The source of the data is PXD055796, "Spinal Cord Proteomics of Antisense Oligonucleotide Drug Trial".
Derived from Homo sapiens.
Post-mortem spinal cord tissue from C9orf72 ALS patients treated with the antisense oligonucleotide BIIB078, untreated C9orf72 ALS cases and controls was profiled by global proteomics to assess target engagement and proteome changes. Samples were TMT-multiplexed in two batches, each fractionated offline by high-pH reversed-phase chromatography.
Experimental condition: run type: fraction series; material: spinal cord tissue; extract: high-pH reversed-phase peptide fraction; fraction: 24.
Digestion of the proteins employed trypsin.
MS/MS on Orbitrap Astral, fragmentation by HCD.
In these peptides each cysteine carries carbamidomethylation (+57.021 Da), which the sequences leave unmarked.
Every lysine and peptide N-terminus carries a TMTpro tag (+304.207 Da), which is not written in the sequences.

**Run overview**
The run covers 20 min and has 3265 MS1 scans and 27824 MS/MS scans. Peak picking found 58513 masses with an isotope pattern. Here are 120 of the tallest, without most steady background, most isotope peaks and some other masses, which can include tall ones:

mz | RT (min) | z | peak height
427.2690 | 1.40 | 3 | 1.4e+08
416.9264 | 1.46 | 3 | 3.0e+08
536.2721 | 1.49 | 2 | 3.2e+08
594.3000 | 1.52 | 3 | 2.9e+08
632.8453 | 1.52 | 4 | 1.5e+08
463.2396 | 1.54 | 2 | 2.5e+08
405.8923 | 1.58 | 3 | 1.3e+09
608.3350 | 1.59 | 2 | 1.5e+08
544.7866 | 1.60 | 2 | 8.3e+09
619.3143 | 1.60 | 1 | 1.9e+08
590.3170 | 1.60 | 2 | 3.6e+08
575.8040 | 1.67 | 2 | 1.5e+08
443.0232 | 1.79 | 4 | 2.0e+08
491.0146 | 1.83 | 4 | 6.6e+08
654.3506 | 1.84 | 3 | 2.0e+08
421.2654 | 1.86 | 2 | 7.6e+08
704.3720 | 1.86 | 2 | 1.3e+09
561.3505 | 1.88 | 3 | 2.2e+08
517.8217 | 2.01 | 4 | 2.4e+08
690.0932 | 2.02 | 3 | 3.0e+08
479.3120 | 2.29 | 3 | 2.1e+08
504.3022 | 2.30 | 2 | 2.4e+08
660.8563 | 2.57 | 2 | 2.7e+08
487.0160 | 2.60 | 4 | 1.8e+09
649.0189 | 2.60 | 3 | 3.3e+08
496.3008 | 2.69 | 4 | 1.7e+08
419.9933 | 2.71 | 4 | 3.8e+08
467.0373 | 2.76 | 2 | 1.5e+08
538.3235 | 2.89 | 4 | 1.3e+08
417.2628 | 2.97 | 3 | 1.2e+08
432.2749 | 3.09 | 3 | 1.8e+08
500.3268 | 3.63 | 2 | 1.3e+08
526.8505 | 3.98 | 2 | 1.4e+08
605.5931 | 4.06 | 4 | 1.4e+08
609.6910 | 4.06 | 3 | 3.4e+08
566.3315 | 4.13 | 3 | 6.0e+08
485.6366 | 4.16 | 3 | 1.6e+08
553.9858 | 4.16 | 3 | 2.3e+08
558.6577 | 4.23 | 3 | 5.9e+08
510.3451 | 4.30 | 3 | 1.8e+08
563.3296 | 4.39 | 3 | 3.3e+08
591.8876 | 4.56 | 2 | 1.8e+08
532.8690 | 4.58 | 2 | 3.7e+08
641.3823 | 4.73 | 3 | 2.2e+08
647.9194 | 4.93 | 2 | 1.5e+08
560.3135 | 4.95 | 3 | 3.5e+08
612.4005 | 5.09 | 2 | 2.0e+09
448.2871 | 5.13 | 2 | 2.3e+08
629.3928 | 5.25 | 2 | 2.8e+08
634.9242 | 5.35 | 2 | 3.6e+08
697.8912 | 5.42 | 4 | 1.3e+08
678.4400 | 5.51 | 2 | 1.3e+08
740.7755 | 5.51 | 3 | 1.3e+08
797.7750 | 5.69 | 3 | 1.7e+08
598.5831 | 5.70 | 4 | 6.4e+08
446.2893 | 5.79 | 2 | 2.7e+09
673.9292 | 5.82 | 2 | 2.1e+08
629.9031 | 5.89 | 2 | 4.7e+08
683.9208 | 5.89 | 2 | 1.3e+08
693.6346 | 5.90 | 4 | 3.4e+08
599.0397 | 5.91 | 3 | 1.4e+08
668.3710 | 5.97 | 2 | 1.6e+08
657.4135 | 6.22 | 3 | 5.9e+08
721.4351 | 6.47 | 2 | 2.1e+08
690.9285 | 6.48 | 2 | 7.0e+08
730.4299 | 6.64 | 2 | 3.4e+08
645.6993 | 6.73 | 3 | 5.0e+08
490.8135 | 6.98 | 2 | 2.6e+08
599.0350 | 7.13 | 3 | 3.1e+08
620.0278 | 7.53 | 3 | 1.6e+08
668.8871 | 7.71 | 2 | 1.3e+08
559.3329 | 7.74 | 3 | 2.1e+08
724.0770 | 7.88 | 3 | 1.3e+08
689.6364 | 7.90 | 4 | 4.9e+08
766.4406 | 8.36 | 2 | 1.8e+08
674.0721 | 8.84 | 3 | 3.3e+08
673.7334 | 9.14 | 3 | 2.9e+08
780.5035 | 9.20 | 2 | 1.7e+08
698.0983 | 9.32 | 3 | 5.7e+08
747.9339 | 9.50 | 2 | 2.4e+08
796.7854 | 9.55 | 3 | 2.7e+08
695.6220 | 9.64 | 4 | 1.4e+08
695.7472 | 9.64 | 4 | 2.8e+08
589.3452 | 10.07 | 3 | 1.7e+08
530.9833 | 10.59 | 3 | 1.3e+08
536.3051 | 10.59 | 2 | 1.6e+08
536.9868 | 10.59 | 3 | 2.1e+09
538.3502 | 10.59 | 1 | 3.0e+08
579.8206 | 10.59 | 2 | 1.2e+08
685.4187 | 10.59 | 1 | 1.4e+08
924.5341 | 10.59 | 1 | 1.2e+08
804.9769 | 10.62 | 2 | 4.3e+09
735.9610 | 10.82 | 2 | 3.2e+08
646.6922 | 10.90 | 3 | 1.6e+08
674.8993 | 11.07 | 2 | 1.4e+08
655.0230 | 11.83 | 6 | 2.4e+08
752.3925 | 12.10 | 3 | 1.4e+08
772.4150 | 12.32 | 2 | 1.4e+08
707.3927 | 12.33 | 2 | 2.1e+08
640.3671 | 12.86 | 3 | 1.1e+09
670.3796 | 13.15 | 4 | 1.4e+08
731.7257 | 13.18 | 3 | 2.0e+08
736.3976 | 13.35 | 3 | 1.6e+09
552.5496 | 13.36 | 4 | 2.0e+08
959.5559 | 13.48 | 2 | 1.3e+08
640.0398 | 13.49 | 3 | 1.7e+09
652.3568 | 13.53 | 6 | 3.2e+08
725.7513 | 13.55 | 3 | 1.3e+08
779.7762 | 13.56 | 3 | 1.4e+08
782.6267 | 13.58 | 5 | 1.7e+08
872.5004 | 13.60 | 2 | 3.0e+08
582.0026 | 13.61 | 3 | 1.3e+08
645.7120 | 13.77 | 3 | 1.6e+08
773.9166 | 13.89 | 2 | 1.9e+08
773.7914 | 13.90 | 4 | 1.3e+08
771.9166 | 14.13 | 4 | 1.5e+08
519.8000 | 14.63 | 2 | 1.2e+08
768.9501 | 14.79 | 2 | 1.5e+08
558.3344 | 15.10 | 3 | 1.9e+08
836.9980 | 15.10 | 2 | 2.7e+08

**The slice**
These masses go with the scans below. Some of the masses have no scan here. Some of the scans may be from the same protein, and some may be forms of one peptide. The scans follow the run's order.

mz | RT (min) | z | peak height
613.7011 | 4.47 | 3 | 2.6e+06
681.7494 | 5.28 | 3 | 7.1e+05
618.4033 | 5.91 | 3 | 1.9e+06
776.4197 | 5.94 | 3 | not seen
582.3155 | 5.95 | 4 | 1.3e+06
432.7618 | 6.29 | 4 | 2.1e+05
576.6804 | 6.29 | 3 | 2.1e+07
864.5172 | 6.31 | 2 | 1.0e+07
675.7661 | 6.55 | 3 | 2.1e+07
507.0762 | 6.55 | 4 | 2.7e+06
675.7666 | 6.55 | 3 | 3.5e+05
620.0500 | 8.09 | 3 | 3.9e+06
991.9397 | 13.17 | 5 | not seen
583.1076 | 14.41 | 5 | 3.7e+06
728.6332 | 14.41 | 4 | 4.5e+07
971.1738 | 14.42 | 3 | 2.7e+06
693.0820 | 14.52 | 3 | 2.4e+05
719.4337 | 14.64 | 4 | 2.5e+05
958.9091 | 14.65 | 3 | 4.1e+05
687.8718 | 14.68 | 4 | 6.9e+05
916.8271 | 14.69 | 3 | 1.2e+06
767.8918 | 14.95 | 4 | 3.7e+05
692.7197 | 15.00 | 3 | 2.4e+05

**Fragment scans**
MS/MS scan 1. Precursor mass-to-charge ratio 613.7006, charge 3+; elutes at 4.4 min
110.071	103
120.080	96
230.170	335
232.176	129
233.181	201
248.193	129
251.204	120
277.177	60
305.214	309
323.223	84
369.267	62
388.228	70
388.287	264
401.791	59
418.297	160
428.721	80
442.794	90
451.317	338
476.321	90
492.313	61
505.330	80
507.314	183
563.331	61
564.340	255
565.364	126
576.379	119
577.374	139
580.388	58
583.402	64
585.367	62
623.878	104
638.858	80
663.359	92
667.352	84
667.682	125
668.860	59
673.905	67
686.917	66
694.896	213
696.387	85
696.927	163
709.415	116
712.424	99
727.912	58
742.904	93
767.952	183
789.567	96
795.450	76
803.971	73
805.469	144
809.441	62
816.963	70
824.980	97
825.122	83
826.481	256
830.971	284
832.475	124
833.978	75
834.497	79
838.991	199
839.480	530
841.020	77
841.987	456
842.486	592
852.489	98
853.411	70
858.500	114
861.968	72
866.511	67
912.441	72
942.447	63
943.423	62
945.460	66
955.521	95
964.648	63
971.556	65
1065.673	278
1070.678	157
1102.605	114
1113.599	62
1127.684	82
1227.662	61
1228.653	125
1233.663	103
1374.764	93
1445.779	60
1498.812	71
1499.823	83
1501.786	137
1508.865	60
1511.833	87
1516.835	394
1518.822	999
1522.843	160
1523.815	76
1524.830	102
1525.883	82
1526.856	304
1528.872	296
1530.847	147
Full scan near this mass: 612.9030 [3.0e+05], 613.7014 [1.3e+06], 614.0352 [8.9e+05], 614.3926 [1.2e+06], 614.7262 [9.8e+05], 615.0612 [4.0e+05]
Candidates, best first: {"KNFEFNK": "very likely"}
Protein: Dedicator of cytokinesis protein 10 (DOCK10, Q96BY6)
Matched peaks: 120.080 is imm(F); 305.214 is cleaved tag; 369.267 is b1 2+; 451.317 is y1; 564.340 is b4 2+; 565.364 is y2; 694.896 is b6 2+; 712.424 is y3; 1102.605 is y6; 1127.684 is b4

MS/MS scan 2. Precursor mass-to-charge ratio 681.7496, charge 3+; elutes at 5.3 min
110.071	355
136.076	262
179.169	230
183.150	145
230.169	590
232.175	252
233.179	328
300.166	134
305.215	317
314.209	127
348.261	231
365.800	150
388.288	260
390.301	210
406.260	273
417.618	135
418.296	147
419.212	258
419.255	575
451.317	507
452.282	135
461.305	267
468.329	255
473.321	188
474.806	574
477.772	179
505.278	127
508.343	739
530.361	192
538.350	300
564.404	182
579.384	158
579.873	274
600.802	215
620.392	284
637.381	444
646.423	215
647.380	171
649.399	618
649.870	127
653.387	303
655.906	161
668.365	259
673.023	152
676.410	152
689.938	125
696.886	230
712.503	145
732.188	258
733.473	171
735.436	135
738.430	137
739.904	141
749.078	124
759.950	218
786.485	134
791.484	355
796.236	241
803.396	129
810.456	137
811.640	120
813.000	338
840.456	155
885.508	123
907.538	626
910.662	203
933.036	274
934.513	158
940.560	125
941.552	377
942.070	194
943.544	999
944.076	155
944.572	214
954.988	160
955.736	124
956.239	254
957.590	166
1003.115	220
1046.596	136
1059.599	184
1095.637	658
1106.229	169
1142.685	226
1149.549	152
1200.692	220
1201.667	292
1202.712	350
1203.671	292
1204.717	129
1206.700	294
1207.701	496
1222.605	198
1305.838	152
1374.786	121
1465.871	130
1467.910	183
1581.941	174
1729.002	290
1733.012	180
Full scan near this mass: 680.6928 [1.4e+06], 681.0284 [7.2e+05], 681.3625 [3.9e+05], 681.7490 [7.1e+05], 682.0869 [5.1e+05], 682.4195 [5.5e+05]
Candidates, best first: {"NPKPIFTEGK": "near certain"}
Protein: Pyruvate dehydrogenase phosphatase regulatory subunit, mitochondrial (PDPR, Q8NCN5)
Matched peaks: 305.215 is cleaved tag; 419.255 is b1; 451.317 is y1; 474.806 is b3 2+; 508.343 is y2; 579.873 is b5 2+; 637.381 is y3; 738.430 is y4; 759.950 is b8-NH3 2+; 813.000 is y9 2+; 885.508 is y5; 1095.637 is y7; 1305.838 is b6

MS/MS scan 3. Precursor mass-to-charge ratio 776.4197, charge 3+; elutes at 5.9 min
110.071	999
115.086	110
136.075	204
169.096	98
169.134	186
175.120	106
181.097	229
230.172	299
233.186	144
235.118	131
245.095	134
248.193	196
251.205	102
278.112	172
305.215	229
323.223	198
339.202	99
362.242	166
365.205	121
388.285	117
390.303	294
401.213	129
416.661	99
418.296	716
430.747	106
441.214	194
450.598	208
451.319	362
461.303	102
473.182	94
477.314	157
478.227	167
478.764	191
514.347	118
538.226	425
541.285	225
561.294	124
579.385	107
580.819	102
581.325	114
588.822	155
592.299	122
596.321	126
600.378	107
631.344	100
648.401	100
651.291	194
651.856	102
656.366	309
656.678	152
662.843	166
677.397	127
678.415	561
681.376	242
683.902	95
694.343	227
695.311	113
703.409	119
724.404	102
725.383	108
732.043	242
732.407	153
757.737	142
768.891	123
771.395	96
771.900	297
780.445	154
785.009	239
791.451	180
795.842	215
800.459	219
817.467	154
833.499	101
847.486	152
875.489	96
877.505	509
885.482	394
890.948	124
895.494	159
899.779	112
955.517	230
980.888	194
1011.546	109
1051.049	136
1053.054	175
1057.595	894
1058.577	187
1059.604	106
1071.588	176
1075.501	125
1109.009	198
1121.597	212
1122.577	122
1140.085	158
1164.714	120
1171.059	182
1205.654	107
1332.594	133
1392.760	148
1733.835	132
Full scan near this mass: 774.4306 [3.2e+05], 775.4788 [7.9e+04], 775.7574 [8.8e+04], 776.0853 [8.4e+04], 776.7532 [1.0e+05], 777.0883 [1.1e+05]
Candidates, best first: {"IPYYNIHPM(+15.99)PVHLQQR selected as M+1": "near certain"}
Protein: GDH/6PGL endoplasmic bifunctional protein (H6PD, O95479)
Matched peaks: 110.071 is imm(H); 136.075 is imm(Y); 175.120 is y1; 305.215 is cleaved tag; 390.303 is a1; 418.296 is b1; 430.747 is y7-NH3 2+; 441.214 is internal PM(+15.99)PV; 538.226 is internal PYYN; 561.294 is y9 2+; 651.856 is b8 2+; 678.415 is b3; 681.376 is y5; 725.383 is b9 2+; 780.445 is y6; 877.505 is y7; 955.517 is b5; 1121.597 is y9; 1205.654 is b7

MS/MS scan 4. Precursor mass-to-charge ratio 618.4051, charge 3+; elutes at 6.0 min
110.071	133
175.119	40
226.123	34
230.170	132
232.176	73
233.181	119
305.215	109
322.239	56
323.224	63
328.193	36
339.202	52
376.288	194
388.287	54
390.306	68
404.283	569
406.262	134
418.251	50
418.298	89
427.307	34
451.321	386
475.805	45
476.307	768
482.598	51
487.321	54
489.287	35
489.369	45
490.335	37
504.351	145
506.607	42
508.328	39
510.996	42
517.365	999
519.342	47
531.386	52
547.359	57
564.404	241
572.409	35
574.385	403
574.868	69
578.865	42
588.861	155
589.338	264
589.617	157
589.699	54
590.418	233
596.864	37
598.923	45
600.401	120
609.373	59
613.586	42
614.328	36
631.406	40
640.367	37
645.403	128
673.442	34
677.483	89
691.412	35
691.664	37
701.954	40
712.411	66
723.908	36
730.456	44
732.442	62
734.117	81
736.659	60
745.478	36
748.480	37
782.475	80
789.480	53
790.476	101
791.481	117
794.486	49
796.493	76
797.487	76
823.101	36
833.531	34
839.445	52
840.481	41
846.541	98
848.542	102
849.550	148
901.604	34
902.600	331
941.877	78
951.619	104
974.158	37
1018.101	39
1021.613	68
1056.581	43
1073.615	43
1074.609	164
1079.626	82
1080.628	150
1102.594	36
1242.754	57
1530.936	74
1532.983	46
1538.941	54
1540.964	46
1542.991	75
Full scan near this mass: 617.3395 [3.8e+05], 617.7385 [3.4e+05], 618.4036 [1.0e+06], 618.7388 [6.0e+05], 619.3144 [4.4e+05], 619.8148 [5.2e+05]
Candidates, best first: {"KVDPQLLK": "very likely"}
Protein: Spatacsin (SPG11, Q96JI7)
Matched peaks: 305.215 is cleaved tag; 339.202 is internal PQL; 451.321 is y1; 476.307 is b3 2+; 564.404 is y2; 588.861 is b5 2+; 645.403 is b6 2+; 677.483 is y3; 701.954 is b7 2+; 902.600 is y5; 951.619 is b3

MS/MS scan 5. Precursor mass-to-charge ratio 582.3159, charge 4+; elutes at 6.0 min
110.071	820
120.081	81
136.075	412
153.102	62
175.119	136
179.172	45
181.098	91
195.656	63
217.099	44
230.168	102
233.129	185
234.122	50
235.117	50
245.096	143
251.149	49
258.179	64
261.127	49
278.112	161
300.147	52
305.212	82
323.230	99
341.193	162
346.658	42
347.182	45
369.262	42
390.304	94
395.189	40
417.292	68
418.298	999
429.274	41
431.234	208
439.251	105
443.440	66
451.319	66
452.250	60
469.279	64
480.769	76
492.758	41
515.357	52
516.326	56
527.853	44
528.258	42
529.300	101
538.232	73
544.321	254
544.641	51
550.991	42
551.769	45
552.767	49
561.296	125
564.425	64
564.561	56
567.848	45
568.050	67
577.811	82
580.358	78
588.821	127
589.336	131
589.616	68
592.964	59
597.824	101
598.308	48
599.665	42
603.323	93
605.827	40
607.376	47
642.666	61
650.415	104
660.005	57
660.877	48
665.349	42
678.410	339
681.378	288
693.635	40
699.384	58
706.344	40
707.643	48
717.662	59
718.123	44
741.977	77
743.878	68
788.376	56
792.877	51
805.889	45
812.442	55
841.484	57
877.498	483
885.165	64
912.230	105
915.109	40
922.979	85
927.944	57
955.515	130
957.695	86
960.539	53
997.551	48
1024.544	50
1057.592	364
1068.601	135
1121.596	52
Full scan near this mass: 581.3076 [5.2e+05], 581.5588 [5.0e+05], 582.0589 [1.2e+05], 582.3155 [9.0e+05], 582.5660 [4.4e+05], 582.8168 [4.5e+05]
Candidates, best first: {"IPYYNIHPM(+15.99)PVHLQQR": "near certain"}
Protein: GDH/6PGL endoplasmic bifunctional protein (H6PD, O95479)
Matched peaks: 110.071 is imm(H); 136.075 is imm(Y); 175.119 is y1; 217.099 is internal PM(+15.99)-CO; 235.117 is internal HP; 245.096 is internal PM(+15.99); 251.149 is internal IH; 278.112 is internal YN; 305.212 is cleaved tag; 341.193 is y5 2+; 390.304 is a1; 418.298 is b1; 431.234 is y3; 439.251 is y7 2+; 515.357 is b2; 528.258 is internal YNIH; 529.300 is y9-CH4SO 2+; 538.232 is internal PYYN; 544.321 is y4; 561.296 is y9 2+; 577.811 is precursor-H2O 4+; 650.415 is a3; 678.410 is b3; 681.378 is y5; 788.376 is internal PYYNIH; 841.484 is b4; 877.498 is y7; 955.515 is b5; 960.539 is y8-CH4SO; 1024.544 is y8; 1057.592 is y9-CH4SO; 1068.601 is b6; 1121.596 is y9

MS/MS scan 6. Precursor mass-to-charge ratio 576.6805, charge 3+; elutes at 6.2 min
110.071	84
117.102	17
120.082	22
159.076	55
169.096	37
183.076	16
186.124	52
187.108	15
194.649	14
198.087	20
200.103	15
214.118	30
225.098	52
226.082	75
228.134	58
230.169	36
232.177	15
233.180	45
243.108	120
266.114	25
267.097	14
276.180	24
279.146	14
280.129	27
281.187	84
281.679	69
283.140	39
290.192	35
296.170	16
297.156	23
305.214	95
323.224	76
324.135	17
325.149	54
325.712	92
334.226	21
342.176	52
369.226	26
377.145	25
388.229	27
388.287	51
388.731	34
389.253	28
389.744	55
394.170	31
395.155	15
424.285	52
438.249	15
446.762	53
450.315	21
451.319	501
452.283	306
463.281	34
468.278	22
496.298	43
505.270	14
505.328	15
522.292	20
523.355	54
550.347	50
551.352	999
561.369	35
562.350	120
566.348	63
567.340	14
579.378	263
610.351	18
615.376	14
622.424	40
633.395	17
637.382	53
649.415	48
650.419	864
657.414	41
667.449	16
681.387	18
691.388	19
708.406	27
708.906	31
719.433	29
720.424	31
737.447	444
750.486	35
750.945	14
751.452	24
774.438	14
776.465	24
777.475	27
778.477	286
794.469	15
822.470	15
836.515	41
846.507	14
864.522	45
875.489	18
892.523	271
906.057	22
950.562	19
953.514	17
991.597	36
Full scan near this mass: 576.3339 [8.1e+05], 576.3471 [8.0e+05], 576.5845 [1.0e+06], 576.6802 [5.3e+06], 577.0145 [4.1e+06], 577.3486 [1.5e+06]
Candidates, best first: {"FVVQNVSAQK": "near certain"}
Protein: Heat shock protein 105 kDa (HSPH1, Q92598)
Matched peaks: 120.082 is imm(F); 159.076 is internal SA; 169.096 is internal VS-H2O; 186.124 is internal NV-CO; 187.108 is internal VS; 200.103 is internal AQ; 214.118 is internal NV; 228.134 is internal VQ; 243.108 is internal QN; 281.679 is y2-NH3 2+; 290.192 is y2 2+; 305.214 is cleaved tag; 325.712 is y3 2+; 342.176 is internal VQN; 369.226 is y4 2+; 424.285 is a1; 451.319 is y1; 452.283 is b1; 523.355 is a2; 551.352 is b2; 561.369 is y2-H2O; 562.350 is y2-NH3; 579.378 is y2; 622.424 is a3; 650.419 is b3; 719.433 is y4-H2O; 720.424 is y4-NH3; 737.447 is y4; 750.486 is a4; 778.477 is b4; 836.515 is y5; 864.522 is precursor 2+; 875.489 is b5-NH3; 892.523 is b5; 950.562 is y6; 991.597 is b6

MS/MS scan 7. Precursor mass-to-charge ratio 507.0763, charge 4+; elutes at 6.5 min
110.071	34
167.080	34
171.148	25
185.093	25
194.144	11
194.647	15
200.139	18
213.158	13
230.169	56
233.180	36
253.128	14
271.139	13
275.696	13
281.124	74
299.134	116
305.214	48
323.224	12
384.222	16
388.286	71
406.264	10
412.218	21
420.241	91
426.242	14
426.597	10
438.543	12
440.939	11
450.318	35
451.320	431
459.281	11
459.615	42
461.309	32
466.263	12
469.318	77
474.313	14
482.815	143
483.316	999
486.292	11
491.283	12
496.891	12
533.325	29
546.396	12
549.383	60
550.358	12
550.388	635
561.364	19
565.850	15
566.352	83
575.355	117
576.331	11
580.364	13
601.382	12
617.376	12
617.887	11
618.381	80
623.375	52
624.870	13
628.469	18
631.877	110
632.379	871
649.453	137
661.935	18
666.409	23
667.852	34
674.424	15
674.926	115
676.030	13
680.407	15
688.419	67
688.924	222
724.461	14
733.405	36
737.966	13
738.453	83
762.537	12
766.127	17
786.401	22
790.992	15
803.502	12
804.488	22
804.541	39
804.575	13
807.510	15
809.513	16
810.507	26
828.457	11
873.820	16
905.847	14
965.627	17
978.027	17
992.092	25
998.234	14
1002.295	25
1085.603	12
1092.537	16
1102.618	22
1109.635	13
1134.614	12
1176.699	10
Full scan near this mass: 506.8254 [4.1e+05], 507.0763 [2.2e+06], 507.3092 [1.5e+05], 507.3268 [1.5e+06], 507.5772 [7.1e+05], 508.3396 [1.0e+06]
Candidates, best first: {"DLKPSNIVVK": "near certain"}
Protein: Mitogen-activated protein kinase 8 (MAPK8, P45983) (or a close relative)
Matched peaks: 167.080 is internal PS-H2O; 185.093 is internal PS; 213.158 is internal IV; 275.696 is y2 2+; 281.124 is internal PSN-H2O; 299.134 is internal PSN; 305.214 is cleaved tag; 412.218 is internal PSNI; 420.241 is b1; 451.320 is y1; 474.313 is b3-H2O 2+; 483.316 is b3 2+; 533.325 is b2; 550.388 is y2; 566.352 is b5-H2O 2+; 575.355 is b5 2+; 623.375 is b6-H2O 2+; 632.379 is b6 2+; 649.453 is y3; 680.407 is b7-NH3 2+; 688.924 is b7 2+; 738.453 is b8 2+; 762.537 is y4; 965.627 is b3

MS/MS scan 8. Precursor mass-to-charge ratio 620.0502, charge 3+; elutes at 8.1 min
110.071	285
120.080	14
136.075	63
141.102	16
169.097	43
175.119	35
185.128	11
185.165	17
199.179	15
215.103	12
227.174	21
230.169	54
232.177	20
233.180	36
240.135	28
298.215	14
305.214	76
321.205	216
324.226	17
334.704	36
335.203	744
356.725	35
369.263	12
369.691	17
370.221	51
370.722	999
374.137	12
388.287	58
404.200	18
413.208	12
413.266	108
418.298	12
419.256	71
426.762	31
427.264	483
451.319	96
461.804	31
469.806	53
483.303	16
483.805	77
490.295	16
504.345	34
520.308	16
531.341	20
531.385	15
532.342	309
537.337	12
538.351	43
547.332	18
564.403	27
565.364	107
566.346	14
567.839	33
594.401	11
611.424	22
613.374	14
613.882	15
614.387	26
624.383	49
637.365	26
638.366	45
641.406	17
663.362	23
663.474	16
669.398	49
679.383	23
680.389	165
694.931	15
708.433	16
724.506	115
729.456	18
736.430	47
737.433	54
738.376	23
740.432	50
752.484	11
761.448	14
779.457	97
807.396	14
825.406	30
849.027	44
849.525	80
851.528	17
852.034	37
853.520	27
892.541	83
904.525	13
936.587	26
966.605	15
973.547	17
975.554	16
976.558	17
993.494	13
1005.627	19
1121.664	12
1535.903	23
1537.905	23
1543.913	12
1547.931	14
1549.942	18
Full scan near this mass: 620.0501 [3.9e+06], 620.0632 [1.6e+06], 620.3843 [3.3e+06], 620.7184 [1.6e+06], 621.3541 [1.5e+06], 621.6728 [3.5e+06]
Candidates, best first: {"NLHALILVN(+0.98)NK": "likely", "NLHALILVNN(+0.98)K": "long shot"}
Protein: Decorin (DCN, P07585)
Matched peaks, assuming the first: 110.071 is imm(H); 185.128 is internal AL; 199.179 is internal LI-CO; 215.103 is internal VN(+0.98); 227.174 is internal LI; 305.214 is cleaved tag; 335.203 is b3 2+; 370.722 is b4 2+; 419.256 is b1; 427.264 is b5 2+; 451.319 is y1; 483.805 is b6 2+; 504.345 is a2; 531.341 is b7-H2O 2+; 532.342 is b2; 565.364 is y2; 641.406 is a3; 663.362 is y3-NH3; 669.398 is b3; 680.389 is y3; 740.432 is b4; 761.448 is y4-H2O; 779.457 is y4; 853.520 is b5; 892.541 is y5; 966.605 is b6; 1005.627 is y6

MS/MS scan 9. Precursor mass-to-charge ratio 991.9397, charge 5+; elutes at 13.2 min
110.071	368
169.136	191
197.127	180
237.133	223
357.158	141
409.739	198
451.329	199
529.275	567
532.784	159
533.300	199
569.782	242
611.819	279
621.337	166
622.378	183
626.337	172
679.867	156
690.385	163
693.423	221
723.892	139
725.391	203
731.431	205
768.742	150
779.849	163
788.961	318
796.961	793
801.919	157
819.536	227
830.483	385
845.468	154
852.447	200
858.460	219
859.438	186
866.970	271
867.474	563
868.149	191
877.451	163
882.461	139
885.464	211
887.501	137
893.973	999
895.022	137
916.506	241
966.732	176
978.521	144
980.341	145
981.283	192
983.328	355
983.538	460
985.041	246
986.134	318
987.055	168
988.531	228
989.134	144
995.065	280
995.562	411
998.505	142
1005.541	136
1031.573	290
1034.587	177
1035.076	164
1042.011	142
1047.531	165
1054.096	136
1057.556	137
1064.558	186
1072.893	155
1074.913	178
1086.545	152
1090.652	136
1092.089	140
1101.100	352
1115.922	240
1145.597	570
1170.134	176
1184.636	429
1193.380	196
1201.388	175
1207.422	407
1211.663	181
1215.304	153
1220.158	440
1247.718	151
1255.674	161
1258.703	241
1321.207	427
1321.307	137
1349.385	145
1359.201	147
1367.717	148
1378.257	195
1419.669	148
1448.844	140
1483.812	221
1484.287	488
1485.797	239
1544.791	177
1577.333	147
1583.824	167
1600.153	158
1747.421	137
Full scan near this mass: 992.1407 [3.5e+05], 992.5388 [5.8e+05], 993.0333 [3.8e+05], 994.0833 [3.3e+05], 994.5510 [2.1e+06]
Candidates, best first: {"NNVVSVNKEPVAEPDIMATNGVVHVITNVLQPPANRPQER selected as M+1": "likely", "NNVVSVNKEPVAEPDIMATN(+0.98)GVVHVITNVLQPPANRPQER": "long shot"}
Protein: Transforming growth factor-beta-induced protein ig-h3 (TGFBI, Q15582)
Matched peaks, assuming the first: 110.071 is imm(H); 529.275 is y4; 532.784 is y9 2+; 533.300 is b2; 731.431 is b4; 796.961 is b9 2+; 801.919 is y14-NH3 2+; 852.447 is y7-H2O; 858.460 is y15-NH3 2+; 866.970 is y15 2+; 867.474 is y15 2+ iso1; 895.022 is b11 2+; 916.506 is y16 2+; 985.041 is y17 2+; 995.065 is b13 2+; 995.562 is b13 2+ iso1; 1031.573 is b7; 1034.587 is y18 2+; 1035.076 is b14-NH3 2+; 1047.531 is y9-NH3; 1064.558 is y9; 1074.913 is b25 3+; 1092.089 is b15-H2O 2+; 1101.100 is b15 2+; 1211.663 is y22-NH3 2+; 1220.158 is y22 2+; 1255.674 is y23 2+; 1258.703 is b18 2+; 1321.207 is y24 2+; 1483.812 is y27 2+; 1583.824 is y29 2+

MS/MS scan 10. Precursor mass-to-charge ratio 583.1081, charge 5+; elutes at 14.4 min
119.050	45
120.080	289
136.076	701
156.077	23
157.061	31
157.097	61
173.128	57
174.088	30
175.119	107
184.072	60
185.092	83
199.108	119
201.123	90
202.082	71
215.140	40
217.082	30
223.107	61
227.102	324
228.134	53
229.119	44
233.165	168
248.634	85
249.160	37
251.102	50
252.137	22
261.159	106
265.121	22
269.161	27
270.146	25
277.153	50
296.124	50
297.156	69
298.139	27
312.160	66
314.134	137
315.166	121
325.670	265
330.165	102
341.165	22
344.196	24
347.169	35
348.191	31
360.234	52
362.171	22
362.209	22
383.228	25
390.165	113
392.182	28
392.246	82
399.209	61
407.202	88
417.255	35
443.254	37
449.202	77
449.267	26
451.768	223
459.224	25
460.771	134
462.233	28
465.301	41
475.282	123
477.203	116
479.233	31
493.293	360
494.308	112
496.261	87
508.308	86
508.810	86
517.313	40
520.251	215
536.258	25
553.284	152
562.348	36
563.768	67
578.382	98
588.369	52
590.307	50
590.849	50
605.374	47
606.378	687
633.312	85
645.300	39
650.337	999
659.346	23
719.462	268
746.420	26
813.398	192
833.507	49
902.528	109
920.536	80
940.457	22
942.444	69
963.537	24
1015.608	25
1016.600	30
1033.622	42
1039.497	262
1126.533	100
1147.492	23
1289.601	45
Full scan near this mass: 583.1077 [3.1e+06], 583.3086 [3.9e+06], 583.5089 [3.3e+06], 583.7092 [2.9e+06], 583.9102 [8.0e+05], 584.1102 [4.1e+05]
Candidates, best first: {"STLINSLFLTDLYSPEYPGPSHR": "near certain"}
Protein: Septin-7 (SEPTIN7, Q16181)
Matched peaks: 120.080 is imm(F); 136.076 is imm(Y); 157.097 is internal SP-CO; 173.128 is internal SL-CO; 174.088 is internal NS-CO; 175.119 is y1; 184.072 is internal NS-H2O; 185.092 is internal SP; 199.108 is internal PE-CO; 201.123 is internal SL; 202.082 is internal NS; 215.140 is internal TL; 217.082 is internal TD; 223.107 is internal YS-CO; 227.102 is internal PE; 228.134 is internal IN; 229.119 is internal DL; 233.165 is internal LF-CO; 248.634 is y4 2+; 249.160 is internal LY-CO; 251.102 is internal YS; 261.159 is internal LF; 277.153 is internal LY; 296.124 is internal SPE-H2O; 297.156 is internal INS-H2O; 314.134 is internal SPE; 315.166 is internal INS; 325.670 is y6 2+; 330.165 is internal LTD; 344.196 is internal FLT-H2O; 347.169 is y9 3+; 348.191 is internal SLF; 362.209 is internal FLT; 390.165 is internal PEY; 392.182 is internal DLY; 392.246 is b1; 399.209 is y3; 407.202 is y7 2+; 462.233 is internal NSLF; 465.301 is a2; 475.282 is b2-H2O; 479.233 is y4-NH3; 493.293 is b2; 496.261 is y4; 520.251 is y9 2+; 536.258 is y5-NH3; 553.284 is y5; 563.768 is y10 2+; 578.382 is a3; 588.369 is b3-H2O; 606.378 is b3; 633.312 is y6-NH3; 645.300 is y11 2+; 650.337 is y6; 719.462 is b4; 813.398 is y7; 833.507 is b5; 902.528 is b6-H2O; 920.536 is b6; 942.444 is y8; 1015.608 is b7-H2O; 1016.600 is b7-NH3; 1033.622 is b7; 1039.497 is y9; 1126.533 is y10; 1289.601 is y11

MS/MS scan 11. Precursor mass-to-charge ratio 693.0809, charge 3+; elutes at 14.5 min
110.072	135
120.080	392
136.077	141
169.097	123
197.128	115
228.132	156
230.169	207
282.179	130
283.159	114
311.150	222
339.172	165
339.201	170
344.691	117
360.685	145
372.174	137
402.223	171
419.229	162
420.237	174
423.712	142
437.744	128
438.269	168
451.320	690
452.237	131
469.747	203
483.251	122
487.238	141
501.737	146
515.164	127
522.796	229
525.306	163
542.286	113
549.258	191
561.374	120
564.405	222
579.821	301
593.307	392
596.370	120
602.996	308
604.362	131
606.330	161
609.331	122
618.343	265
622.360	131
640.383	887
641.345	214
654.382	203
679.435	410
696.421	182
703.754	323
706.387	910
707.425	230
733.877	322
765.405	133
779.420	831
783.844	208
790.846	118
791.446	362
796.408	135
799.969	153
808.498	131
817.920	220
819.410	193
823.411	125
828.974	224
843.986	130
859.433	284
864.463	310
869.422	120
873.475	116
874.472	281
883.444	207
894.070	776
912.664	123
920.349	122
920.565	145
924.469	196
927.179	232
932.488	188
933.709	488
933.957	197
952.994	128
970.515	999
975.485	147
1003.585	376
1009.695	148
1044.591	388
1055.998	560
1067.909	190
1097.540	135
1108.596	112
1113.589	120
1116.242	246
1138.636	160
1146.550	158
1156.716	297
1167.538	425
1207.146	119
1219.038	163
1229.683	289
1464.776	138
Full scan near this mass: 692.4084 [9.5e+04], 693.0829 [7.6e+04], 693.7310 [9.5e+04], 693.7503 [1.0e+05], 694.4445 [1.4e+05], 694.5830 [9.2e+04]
Candidates, best first: {"CQLPALGLLQDIK": "very likely"}
Protein: E3 ubiquitin-protein ligase TRIM11 (TRIM11, Q96F44)
Matched peaks: 451.320 is y1; 564.405 is y2; 593.307 is b2; 679.435 is y3; 706.387 is b3; 874.472 is b5; 920.565 is y5; 1044.591 is b7

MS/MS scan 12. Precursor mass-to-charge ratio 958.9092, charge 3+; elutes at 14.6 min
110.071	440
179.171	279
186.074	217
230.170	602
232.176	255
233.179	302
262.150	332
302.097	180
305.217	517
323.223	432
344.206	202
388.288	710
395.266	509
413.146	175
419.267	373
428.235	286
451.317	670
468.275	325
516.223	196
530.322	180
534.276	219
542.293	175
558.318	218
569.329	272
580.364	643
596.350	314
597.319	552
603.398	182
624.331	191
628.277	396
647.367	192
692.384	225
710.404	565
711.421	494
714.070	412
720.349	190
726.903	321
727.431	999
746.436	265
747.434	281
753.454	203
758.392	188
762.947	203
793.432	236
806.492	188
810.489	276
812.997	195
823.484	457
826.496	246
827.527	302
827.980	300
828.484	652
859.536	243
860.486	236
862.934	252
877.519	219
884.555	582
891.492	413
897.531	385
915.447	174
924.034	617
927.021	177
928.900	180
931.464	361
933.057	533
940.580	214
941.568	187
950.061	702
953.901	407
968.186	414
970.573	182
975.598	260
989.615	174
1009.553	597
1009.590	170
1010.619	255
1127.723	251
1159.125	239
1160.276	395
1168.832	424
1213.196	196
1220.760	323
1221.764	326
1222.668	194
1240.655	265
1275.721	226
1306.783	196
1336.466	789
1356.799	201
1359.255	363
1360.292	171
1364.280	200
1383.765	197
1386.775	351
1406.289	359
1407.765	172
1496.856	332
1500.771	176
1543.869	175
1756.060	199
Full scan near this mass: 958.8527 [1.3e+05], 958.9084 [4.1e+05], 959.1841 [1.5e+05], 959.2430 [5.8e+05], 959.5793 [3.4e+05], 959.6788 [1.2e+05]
Candidates, best first: {"YELIADVNKPIIAVFEK": "near certain"}
Protein: Dedicator of cytokinesis protein 10 (DOCK10, Q96BY6)
Matched peaks: 305.217 is cleaved tag; 395.266 is internal PIIA; 451.317 is y1; 468.275 is b1; 569.329 is a2; 580.364 is y2; 597.319 is b2; 692.384 is b3-H2O; 710.404 is b3; 727.431 is y3; 823.484 is b4; 826.496 is y4; 827.980 is b9 2+; 897.531 is y5; 924.034 is b11-H2O 2+; 933.057 is b11 2+; 989.615 is b12 2+; 1009.553 is b6; 1010.619 is y6; 1220.760 is y8; 1221.764 is y8 iso1; 1222.668 is b8

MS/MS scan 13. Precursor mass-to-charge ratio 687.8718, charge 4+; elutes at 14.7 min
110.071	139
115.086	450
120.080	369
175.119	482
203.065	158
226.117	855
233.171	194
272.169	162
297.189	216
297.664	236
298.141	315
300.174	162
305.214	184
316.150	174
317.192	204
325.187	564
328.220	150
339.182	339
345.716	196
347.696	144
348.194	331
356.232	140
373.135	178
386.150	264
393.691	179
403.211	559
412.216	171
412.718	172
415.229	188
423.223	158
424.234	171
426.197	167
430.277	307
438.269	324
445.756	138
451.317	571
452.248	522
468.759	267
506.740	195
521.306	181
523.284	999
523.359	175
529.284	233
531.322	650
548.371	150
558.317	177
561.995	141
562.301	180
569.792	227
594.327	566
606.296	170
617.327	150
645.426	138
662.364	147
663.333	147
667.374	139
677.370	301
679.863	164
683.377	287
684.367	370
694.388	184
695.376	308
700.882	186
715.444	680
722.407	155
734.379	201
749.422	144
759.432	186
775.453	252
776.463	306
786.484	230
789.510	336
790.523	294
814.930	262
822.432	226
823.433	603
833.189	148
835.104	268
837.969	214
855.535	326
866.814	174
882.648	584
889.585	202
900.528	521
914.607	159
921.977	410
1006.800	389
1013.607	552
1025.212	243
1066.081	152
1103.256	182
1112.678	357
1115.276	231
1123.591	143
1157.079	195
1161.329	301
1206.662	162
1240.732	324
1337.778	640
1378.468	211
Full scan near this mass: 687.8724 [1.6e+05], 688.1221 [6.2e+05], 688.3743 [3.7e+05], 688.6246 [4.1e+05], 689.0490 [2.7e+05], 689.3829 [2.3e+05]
Candidates, best first: {"M(+15.99)AATQIDSLCPQVINAALTLAAR": "near certain"}
Protein: Catenin alpha-2 (CTNNA2, P26232)
Matched peaks: 175.119 is y1; 298.141 is internal IDS-H2O; 305.214 is cleaved tag; 316.150 is internal IDS; 317.192 is y3; 325.187 is internal PQV; 386.150 is internal CPQ; 430.277 is y4; 438.269 is internal PQVI; 452.248 is b1; 523.284 is b2; 531.322 is y5; 594.327 is b3; 667.374 is a4; 677.370 is b4-H2O; 683.377 is precursor-H2O 4+; 695.376 is b4; 715.444 is y7; 749.422 is y14 2+; 759.432 is b5-CH4SO; 786.484 is y8; 823.433 is b5; 900.528 is y9; 1013.607 is y10; 1112.678 is y11; 1240.732 is y12; 1337.778 is y13

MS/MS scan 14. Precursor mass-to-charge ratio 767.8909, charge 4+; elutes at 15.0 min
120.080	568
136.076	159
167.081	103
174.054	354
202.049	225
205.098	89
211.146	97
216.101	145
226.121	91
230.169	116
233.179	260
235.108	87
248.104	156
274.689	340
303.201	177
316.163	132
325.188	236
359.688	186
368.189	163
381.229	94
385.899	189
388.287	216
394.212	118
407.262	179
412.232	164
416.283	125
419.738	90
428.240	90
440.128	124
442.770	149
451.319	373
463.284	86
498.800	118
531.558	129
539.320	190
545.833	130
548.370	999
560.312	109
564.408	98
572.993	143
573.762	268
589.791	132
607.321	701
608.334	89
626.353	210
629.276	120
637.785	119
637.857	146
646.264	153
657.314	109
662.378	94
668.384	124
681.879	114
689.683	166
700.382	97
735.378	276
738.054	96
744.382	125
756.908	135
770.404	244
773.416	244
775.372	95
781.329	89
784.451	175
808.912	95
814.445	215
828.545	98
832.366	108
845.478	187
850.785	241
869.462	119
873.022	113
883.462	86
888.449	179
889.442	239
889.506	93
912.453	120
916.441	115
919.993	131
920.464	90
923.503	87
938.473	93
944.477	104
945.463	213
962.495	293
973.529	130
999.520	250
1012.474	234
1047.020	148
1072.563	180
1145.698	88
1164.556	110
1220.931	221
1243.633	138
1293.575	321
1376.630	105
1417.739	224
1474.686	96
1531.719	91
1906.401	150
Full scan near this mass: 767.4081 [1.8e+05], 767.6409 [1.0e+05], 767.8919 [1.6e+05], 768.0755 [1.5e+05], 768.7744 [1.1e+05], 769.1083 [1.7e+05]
Candidates, best first: {"ASYSGVSLFSNPVQYWEIQPSTFR selected as M+1": "toss-up"}
Protein: Decorin (DCN, P07585), if the peptide is right
Matched peaks: 120.080 is imm(F); 136.076 is imm(Y); 368.189 is y6 2+; 463.284 is b2; 607.321 is y5; 608.334 is b3-H2O; 626.353 is b3; 735.378 is y6; 770.404 is b5; 869.462 is b6; 938.473 is b7-H2O; 1417.739 is b11

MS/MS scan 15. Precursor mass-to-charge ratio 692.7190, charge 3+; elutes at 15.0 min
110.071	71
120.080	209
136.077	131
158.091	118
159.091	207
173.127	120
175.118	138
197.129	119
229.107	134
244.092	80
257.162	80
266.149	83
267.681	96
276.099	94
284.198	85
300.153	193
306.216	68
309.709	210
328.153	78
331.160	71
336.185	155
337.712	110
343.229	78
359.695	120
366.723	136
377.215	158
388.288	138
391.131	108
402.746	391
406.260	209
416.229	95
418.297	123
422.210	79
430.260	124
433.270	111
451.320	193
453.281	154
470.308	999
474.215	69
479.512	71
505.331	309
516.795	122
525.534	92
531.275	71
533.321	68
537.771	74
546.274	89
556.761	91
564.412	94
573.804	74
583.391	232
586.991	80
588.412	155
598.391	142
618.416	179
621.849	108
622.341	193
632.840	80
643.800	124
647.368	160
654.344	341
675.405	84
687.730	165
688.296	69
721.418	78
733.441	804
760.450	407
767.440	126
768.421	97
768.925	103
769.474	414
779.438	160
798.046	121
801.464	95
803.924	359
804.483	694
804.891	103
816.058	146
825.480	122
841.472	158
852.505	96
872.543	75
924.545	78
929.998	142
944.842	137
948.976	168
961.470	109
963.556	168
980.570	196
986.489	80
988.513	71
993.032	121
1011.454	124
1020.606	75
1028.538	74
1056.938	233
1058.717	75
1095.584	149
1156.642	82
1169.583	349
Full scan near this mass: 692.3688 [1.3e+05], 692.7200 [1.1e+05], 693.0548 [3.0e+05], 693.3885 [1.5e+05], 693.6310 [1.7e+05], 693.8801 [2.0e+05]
Candidates, best first: {"TVLDAIDQM(+15.99)WLPVVR": "near certain"}
Protein: Probable phosphoglycerate mutase 4 (PGAM4, Q8N0Y7) (or a close relative)
Matched peaks: 158.091 is y1-NH3; 159.091 is imm(W); 175.118 is y1; 257.162 is y2-NH3; 300.153 is internal LDA; 391.131 is internal DQM(+15.99); 406.260 is b1; 453.281 is y4-NH3; 470.308 is y4; 505.331 is b2; 583.391 is y5; 618.416 is b3; 733.441 is b4; 769.474 is y6; 804.483 is b5; 852.505 is y7-CH4SO; 980.570 is y8-CH4SO

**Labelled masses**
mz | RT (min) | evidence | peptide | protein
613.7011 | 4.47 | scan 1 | KNFEFNK | DOCK10
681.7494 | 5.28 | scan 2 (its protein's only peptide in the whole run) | NPKPIFTEGK | PDPR (rests on one peptide)
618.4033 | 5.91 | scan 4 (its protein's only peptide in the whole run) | KVDPQLLK | SPG11 (rests on one peptide)
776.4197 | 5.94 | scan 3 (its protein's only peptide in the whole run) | IPYYNIHPM(+15.99)PVHLQQR selected as M+1 | H6PD (rests on one peptide)
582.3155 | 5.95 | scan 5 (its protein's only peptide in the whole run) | IPYYNIHPM(+15.99)PVHLQQR | H6PD (rests on one peptide)
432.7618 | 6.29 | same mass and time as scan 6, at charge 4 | FVVQNVSAQK | HSPH1
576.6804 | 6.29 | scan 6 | FVVQNVSAQK | HSPH1
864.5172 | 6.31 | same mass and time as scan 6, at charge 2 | FVVQNVSAQK | HSPH1
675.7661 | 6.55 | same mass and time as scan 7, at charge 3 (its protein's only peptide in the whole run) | DLKPSNIVVK | MAPK8 (or a close relative) (rests on one peptide)
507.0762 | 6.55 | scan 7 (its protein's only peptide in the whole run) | DLKPSNIVVK | MAPK8 (or a close relative) (rests on one peptide)
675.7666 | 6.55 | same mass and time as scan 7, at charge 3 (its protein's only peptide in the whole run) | DLKPSNIVVK | MAPK8 (or a close relative) (rests on one peptide)
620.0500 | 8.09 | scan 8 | NLHALILVN(+0.98)NK (site uncertain) | DCN
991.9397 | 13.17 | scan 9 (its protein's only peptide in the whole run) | NNVVSVNKEPVAEPDIMATNGVVHVITNVLQPPANRPQER selected as M+1 (uncertain) | TGFBI (rests on one peptide)
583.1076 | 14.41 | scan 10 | STLINSLFLTDLYSPEYPGPSHR | SEPTIN7
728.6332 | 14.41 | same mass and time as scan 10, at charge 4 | STLINSLFLTDLYSPEYPGPSHR | SEPTIN7
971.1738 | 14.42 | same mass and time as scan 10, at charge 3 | STLINSLFLTDLYSPEYPGPSHR | SEPTIN7
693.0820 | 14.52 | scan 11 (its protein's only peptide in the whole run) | CQLPALGLLQDIK | TRIM11 (rests on one peptide)
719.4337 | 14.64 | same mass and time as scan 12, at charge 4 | YELIADVNKPIIAVFEK | DOCK10
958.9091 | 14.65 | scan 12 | YELIADVNKPIIAVFEK | DOCK10
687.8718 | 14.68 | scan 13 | M(+15.99)AATQIDSLCPQVINAALTLAAR | CTNNA2
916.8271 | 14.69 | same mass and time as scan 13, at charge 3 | M(+15.99)AATQIDSLCPQVINAALTLAAR | CTNNA2
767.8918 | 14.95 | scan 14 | ASYSGVSLFSNPVQYWEIQPSTFR selected as M+1 (uncertain) | DCN, if the peptide is right
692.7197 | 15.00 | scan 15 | TVLDAIDQM(+15.99)WLPVVR | PGAM4 (or a close relative)

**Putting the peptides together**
- Scans 1 and 12: 2 peptides of Dedicator of cytokinesis protein 10 (DOCK10, Q96BY6). These scans cover residues 1593-1599 and 1826-1842 of its 2186 residues.